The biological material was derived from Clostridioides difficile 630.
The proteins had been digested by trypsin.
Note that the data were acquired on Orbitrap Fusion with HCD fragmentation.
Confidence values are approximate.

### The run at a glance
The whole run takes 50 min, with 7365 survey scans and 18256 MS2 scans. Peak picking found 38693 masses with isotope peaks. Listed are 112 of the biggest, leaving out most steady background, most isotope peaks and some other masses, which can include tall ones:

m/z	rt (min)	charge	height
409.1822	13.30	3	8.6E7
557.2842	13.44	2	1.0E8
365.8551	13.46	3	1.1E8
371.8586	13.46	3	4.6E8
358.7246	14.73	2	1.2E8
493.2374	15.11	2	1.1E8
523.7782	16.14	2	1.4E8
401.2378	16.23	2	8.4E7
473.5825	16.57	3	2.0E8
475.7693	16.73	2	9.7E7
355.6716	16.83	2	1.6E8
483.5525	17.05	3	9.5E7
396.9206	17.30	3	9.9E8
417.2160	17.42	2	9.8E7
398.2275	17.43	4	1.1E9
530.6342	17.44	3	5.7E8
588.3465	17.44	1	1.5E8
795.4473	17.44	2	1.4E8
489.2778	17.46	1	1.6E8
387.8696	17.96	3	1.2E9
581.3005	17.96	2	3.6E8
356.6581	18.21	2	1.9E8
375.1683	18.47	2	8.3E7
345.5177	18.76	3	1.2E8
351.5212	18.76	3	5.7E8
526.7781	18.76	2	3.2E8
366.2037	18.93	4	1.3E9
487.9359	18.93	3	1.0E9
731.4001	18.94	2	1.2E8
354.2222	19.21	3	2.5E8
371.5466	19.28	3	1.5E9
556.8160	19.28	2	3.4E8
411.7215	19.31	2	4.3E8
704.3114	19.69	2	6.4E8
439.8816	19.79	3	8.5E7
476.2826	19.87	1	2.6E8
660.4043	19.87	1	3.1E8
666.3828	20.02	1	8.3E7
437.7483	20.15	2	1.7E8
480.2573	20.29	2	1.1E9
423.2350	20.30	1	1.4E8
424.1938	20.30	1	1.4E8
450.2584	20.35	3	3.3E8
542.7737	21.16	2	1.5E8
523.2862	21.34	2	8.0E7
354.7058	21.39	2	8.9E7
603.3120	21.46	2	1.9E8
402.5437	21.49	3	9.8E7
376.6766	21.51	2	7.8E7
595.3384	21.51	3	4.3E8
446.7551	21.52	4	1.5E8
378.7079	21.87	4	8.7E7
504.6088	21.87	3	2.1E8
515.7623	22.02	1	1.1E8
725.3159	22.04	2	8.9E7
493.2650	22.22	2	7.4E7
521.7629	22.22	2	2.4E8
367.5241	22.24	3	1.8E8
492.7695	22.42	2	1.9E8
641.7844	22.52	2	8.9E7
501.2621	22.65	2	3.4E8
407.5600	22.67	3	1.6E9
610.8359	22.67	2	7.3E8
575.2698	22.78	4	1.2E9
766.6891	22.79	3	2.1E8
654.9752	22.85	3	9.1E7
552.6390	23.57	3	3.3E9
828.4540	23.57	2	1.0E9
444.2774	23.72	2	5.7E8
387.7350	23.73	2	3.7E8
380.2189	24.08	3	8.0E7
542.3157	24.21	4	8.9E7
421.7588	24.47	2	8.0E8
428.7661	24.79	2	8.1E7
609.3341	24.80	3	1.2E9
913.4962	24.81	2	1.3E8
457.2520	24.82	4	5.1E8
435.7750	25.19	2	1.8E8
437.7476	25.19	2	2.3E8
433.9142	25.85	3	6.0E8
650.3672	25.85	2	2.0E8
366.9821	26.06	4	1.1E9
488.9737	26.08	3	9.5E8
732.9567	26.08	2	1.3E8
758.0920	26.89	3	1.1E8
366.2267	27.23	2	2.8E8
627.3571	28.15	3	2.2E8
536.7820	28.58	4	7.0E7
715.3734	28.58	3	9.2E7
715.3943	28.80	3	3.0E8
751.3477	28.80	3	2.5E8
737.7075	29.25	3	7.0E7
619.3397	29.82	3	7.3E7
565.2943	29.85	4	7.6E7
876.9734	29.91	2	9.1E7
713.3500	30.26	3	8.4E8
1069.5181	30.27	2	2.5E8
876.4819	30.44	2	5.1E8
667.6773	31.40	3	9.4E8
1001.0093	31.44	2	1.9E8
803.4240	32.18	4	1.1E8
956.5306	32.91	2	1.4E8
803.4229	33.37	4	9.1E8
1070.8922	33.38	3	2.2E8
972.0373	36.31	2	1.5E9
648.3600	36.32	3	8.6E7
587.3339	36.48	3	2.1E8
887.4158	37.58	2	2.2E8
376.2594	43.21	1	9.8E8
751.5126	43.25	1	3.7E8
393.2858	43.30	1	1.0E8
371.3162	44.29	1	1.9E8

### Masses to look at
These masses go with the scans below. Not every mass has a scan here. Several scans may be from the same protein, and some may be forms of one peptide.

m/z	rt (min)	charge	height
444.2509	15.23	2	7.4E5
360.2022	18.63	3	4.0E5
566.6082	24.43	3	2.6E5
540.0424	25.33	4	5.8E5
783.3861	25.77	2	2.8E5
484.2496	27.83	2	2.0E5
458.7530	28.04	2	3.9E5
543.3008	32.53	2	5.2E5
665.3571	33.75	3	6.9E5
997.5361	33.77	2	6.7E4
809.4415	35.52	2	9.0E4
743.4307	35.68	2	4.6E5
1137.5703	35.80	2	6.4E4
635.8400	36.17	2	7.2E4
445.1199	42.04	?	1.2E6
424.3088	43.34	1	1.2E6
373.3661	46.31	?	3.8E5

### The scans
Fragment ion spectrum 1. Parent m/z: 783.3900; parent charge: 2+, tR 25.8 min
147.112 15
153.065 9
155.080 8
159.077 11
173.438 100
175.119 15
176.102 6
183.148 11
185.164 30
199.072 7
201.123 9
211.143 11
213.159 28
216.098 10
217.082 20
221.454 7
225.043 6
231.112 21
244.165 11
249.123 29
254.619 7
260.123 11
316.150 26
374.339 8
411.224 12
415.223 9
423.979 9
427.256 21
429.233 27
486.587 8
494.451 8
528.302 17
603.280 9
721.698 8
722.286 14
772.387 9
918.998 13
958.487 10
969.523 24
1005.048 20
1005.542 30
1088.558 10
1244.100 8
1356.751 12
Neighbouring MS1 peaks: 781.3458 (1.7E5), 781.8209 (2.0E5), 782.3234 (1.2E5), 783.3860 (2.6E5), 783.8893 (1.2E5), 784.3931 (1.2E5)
Leading candidate: no reliable match

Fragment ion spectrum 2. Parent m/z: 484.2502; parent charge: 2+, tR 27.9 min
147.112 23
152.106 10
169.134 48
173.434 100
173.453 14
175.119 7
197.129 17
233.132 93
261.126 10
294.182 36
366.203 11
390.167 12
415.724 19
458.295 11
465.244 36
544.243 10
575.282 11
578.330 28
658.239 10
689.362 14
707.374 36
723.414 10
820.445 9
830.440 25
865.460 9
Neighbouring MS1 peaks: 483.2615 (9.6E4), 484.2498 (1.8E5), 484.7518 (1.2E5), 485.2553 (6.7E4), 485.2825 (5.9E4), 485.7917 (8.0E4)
Leading candidate: M[Oxidation]IELGNFK - 0.99
Source protein: DNA-directed DNA polymerase (dnaX, Q18C99)
Interpreted peaks:
y1 147.112
b2-CH4SO 197.129
a2 233.132
b2 261.126
y2 294.182
b3 390.167
y4 465.244
y5 578.330
y6-H2O 689.362
y6 707.374
y7 820.445

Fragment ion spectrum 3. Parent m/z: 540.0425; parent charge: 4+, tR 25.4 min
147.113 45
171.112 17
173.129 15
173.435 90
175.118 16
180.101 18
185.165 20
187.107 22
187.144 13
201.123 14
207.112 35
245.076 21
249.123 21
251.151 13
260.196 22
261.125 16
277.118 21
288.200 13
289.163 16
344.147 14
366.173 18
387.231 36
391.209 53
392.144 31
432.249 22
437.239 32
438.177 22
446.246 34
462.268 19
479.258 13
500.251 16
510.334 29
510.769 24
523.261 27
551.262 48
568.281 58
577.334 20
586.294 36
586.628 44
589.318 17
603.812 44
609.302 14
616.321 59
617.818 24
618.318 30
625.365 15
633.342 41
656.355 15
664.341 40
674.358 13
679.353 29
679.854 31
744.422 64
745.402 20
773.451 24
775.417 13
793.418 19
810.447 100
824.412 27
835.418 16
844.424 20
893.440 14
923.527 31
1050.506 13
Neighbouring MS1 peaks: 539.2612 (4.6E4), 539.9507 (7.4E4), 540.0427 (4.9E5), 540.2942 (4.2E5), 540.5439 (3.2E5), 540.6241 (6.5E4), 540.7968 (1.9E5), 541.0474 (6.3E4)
Leading candidate: AYRPQKFEDVIGQDHIIK - 0.99
Source protein: DNA-directed DNA polymerase (dnaX, Q18C99)
Interpreted peaks:
y1 147.113
int(IG) 171.112
y3++ 187.144
a2 207.112
int(ED) 245.076
int(FE-CO) 249.123
int(HI) 251.151
y2 260.196
int(FE) 277.118
int(EDV) 344.147
b3 391.209
int(FED) 392.144
b7-H2O++ 437.239
int(GQDH) 438.177
b7++ 446.246
y8++ 462.268
y4 510.334
b8++ 510.769
b9++ 568.281
b10-NH3++ 609.302
b5 616.321
b10++ 617.818
b10++ isotope 618.318
y5 625.365
b11++ 674.358
b6 744.422
y7-NH3 793.418
y7 810.447
b14++ 824.412
y8 923.527

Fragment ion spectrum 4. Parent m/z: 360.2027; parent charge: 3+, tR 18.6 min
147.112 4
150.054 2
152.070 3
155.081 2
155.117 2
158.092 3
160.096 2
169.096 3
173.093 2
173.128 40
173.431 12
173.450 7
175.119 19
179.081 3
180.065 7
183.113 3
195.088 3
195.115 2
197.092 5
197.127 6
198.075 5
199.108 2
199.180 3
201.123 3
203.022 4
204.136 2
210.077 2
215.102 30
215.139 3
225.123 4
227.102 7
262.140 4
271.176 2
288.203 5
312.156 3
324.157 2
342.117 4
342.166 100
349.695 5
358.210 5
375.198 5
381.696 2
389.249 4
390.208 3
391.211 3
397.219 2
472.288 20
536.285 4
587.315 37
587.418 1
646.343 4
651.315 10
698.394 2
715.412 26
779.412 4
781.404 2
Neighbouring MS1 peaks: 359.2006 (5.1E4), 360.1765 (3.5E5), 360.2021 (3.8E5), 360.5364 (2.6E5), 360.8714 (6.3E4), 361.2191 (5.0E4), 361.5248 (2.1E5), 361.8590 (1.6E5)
Leading candidate: VTVKDM[Oxidation]TLR - 0.99
Source protein: DNA-directed DNA polymerase (dnaX, Q18C99)
Interpreted peaks:
y1-NH3 158.092
a2 173.128
y1 175.119
b2-H2O 183.113
b2 201.123
y2-NH3 271.176
y2 288.203
y6-CH4SO++ 358.210
y6-NH3++ 381.696
y3 389.249
y6++ 390.208
y4-CH4SO 472.288
y4 536.285
y5-CH4SO 587.315
y5 651.315
y6-CH4SO 715.412
y6 779.412

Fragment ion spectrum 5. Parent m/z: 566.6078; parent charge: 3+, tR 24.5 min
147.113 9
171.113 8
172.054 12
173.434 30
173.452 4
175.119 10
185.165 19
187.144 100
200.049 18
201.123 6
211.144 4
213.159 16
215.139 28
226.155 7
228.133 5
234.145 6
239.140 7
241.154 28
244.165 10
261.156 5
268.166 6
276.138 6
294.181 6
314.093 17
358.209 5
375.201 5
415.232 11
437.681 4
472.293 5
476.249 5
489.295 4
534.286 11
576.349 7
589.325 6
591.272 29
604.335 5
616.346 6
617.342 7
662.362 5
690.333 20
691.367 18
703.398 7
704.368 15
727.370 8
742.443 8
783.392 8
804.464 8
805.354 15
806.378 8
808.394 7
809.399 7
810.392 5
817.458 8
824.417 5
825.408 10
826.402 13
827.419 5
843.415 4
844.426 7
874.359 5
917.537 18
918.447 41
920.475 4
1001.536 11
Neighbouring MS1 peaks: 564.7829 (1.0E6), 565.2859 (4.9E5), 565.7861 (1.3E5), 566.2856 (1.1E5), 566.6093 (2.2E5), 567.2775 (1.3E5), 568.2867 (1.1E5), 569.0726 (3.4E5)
Leading candidate: not identified

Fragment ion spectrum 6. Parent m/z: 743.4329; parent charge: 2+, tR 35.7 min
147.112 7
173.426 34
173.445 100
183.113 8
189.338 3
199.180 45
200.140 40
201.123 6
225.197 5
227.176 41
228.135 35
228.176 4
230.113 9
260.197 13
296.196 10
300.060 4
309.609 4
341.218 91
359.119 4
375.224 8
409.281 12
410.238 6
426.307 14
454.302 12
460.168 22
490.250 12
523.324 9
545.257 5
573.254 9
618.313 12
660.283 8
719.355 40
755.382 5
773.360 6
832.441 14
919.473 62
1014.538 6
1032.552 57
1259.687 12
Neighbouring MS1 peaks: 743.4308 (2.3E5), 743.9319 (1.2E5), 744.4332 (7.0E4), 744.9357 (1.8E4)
Leading candidate: ILNILSITQDDIK - 0.99
Source protein: DNA-directed DNA polymerase (dnaX, Q18C99)
Interpreted peaks:
y1 147.112
int(LS-H2O) 183.113
a2 199.180
int(LN-CO) 200.140
int(LS) 201.123
b2 227.176
int(LN) 228.135
int(TQ) 230.113
y2 260.197
b3 341.218
int(QDD) 359.119
y3 375.224
a4 426.307
b4 454.302
int(TQDD) 460.168
y4 490.250
y5 618.313
y6 719.355
y7 832.441
y8 919.473
y9-H2O 1014.538
y9 1032.552
y11 1259.687

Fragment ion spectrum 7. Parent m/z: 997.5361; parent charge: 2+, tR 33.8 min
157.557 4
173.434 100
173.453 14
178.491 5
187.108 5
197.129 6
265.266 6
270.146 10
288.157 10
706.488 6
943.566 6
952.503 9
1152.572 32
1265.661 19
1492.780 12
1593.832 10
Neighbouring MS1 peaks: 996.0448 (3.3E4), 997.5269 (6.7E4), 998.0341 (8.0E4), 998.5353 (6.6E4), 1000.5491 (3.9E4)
Leading candidate: SVTITNLIAEDLSNKGYR - 0.90
Source protein: Nucleotide-binding protein CD630_34000 (CD630_34000, Q180P8)
Interpreted peaks:
b2 187.108
b3-H2O 270.146
b3 288.157
y8 952.503
y10 1152.572
y11 1265.661
y13 1492.780
y14 1593.832

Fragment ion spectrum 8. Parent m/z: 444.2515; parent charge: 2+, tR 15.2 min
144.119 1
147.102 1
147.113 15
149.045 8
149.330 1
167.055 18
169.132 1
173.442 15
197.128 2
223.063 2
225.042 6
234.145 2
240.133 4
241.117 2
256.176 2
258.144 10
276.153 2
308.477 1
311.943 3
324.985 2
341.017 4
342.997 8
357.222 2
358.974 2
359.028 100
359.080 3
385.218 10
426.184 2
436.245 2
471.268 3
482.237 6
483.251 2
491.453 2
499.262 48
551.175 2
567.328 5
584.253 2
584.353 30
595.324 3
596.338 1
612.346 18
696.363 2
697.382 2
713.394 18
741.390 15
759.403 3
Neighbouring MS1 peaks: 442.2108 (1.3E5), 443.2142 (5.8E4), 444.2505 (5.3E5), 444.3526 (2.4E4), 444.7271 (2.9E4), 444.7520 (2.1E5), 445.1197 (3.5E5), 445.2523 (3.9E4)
Leading candidate: RVENLEK - 0.70; else other - 0.30
Source protein: DNA-directed DNA polymerase (dnaX, Q18C99), if the peptide is right
Interpreted peaks:
y1 147.113
b2 256.176
y2-H2O 258.144
y2 276.153
a3 357.222
b3 385.218
a4 471.268
b4-NH3 482.237
b4 499.262
a5 584.353
b5-NH3 595.324
b5 612.346
a6 713.394
b6 741.390

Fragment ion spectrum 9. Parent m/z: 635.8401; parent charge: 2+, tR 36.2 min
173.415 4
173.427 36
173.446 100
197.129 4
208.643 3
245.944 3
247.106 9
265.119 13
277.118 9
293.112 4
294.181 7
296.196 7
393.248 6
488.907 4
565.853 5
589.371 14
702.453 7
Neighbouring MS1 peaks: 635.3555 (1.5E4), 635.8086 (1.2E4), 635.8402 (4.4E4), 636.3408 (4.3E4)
Leading candidate: EYFEIPVVFK - 0.99
Source protein: Radical SAM superfamily protein (CD630_16840, Q186P0)
Interpreted peaks:
a2 265.119
b2 293.112
y2 294.181
int(PVV) 296.196
y3 393.248
y5 589.371
y6 702.453

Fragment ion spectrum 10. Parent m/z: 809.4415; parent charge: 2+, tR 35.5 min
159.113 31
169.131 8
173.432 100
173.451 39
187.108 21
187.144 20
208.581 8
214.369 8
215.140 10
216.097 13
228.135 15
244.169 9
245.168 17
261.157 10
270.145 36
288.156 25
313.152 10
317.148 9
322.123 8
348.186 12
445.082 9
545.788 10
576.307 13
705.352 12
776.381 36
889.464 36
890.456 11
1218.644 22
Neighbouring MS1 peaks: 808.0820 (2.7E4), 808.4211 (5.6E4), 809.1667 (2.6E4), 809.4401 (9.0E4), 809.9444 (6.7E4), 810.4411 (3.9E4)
Compared with scan 7, this peptide measures about 376.19 Da lighter. Recurring here: that scan's b2 and b3. Moved by the same mass: scan 7's y8 to 576.307 (y5 here), y10 to 776.381 (y7 here), y11 to 889.464 (y8 here).
Leading candidate: SVTITNLIAEDLSNK - 0.99
Source protein: Nucleotide-binding protein CD630_34000 (CD630_34000, Q180P8)
Interpreted peaks:
a2 159.113
b2 187.108
int(TI-CO) 187.144
int(TI) 215.140
int(TN) 216.097
int(NL) 228.135
y2 261.157
b3-H2O 270.145
b3 288.156
y3 348.186
y5 576.307
y6 705.352
y7 776.381
y8 889.464

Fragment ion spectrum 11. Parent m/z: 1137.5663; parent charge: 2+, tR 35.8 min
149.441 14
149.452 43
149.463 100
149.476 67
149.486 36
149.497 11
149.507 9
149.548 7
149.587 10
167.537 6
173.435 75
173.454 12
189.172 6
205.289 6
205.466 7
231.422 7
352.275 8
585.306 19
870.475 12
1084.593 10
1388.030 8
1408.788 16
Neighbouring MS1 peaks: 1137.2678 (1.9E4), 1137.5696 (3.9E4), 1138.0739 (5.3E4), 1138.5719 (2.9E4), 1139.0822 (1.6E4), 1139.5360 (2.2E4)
Leading candidate: IYSSGEDNPNLTISVVSFGFK - 0.60; else other - 0.40
Source protein: Nucleotide-binding protein CD630_34000 (CD630_34000, Q180P8), if the peptide is right
Interpreted peaks:
y5 585.306
y8 870.475
y10 1084.593
y13 1408.788

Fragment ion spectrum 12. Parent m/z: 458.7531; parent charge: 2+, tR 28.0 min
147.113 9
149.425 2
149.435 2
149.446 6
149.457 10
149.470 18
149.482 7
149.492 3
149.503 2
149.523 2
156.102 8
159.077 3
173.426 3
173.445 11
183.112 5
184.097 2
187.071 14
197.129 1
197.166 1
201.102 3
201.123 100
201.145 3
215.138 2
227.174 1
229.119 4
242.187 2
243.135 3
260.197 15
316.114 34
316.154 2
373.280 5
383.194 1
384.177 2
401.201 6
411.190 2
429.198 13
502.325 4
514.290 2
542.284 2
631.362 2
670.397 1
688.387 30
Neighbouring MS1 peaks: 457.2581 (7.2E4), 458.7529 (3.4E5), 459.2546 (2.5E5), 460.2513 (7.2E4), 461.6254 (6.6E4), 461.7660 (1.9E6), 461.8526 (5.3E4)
Leading candidate: DIGEEILK - 0.99
Source protein: DNA-directed DNA polymerase (dnaX, Q18C99)
Interpreted peaks:
y1 147.113
int(GE-CO) 159.077
int(GE) 187.071
a2 201.123
int(EI-CO) 215.138
int(IL) 227.174
b2 229.119
y2-H2O 242.187
int(EI) 243.135
y2 260.197
int(GEE) 316.114
y3 373.280
int(IGEE) 429.198
y4 502.325
y5 631.362
y6 688.387

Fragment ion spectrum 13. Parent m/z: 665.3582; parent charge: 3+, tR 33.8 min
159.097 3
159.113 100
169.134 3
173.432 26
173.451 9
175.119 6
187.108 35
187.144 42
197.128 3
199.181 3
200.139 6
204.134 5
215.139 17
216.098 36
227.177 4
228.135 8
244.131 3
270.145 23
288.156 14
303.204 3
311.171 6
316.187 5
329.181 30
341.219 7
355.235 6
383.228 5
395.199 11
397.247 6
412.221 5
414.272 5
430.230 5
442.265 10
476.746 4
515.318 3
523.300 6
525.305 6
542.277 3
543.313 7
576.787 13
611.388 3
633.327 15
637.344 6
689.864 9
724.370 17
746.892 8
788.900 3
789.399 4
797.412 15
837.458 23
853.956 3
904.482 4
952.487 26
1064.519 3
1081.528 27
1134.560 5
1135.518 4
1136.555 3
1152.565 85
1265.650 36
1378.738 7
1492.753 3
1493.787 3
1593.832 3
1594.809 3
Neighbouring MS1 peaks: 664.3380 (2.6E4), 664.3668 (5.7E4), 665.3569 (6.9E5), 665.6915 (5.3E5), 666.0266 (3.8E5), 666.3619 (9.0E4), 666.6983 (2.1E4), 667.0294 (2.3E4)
The same neutral mass as scan 7, in a different charge state and at about the same time. Recurring here: that scan's b2, b3, y8, y10, y11 and y14.
Leading candidate: SVTITNLIAEDLSNKGYR - 0.99
Source protein: Nucleotide-binding protein CD630_34000 (CD630_34000, Q180P8)
Interpreted peaks:
a2 159.113
y1 175.119
b2 187.108
int(TI-CO) 187.144
int(TI-H2O) 197.128
int(LI-CO) 199.181
int(NL-CO) 200.139
int(TI) 215.139
int(TN) 216.098
int(LI) 227.177
int(NL) 228.135
b3-H2O 270.145
b3 288.156
int(ITN-H2O) 311.171
int(TIT) 316.187
int(ITN) 329.181
int(NLI) 341.219
b4-H2O 383.228
y3 395.199
int(TITN) 430.230
int(ITNL) 442.265
y8++ 476.746
y4 523.300
y10++ 576.787
y11++ 633.327
y5 637.344
y12++ 689.864
y6 724.370
y13++ 746.892
y14-NH3++ 788.900
y14-NH3++ isotope 789.399
y14++ 797.412
y7 837.458
y15++ 853.956
y16++ 904.482
y8 952.487
y9 1081.528
y10-H2O 1134.560
y10 1152.565
y11 1265.650
y12 1378.738
y14 1593.832

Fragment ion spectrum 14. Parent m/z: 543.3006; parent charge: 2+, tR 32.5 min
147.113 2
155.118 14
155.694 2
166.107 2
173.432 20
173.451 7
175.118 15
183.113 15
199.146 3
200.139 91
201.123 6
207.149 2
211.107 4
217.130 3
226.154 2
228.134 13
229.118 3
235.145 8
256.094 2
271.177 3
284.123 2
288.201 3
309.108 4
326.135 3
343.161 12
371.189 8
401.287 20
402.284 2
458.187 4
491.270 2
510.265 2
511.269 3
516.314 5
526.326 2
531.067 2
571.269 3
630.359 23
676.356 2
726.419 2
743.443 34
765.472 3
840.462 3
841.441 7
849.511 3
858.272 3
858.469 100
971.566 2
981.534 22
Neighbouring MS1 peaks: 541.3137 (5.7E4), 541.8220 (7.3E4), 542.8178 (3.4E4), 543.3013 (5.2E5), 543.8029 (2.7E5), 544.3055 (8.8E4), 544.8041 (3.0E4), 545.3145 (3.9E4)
Leading candidate: NIDINDLIR - 0.99
Source protein: DNA-directed DNA polymerase (dnaX, Q18C99)
Interpreted peaks:
y1 175.118
a2 200.139
int(ID-CO) 201.123
b2-NH3 211.107
b2 228.134
int(ID) 229.118
y2-NH3 271.177
y2 288.201
b3-NH3 326.135
b3 343.161
y3 401.287
int(DIND) 458.187
y4 516.314
y5 630.359
y6-NH3 726.419
y6 743.443
y7-H2O 840.462
y7-NH3 841.441
y7 858.469

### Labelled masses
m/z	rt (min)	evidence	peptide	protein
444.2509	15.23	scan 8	RVENLEK (uncertain)	dnaX, if the peptide is right
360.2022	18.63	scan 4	VTVKDM[Oxidation]TLR	dnaX
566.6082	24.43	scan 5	unassigned	-
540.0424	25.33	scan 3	AYRPQKFEDVIGQDHIIK	dnaX
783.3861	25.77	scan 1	unassigned	-
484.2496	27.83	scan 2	M[Oxidation]IELGNFK	dnaX
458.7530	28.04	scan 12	DIGEEILK	dnaX
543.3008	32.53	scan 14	NIDINDLIR	dnaX
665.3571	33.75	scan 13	SVTITNLIAEDLSNKGYR	CD630_34000
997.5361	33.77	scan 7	SVTITNLIAEDLSNKGYR	CD630_34000
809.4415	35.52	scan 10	SVTITNLIAEDLSNK	CD630_34000
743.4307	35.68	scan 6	ILNILSITQDDIK	dnaX
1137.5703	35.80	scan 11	IYSSGEDNPNLTISVVSFGFK (uncertain)	CD630_34000, if the peptide is right
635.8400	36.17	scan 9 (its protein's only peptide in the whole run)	EYFEIPVVFK	Radical SAM superfamily protein (Q186P0) (rests on one peptide)
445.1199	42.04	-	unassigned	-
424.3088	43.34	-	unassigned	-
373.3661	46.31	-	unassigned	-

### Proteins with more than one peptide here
- Scans 2, 3, 4, 6, 12 and 14: 6 peptides of DNA-directed DNA polymerase (dnaX, Q18C99). These scans cover residues 8-25, 177-185, 320-341, 379-386 and 518-525 of its 545 residues. Scan 8 may belong here too.
- Scans 7, 10 and 13: 2 peptides of Nucleotide-binding protein CD630_34000 (CD630_34000, Q180P8). These scans cover residues 257-274 of its 285 residues. Scan 11 may belong here too.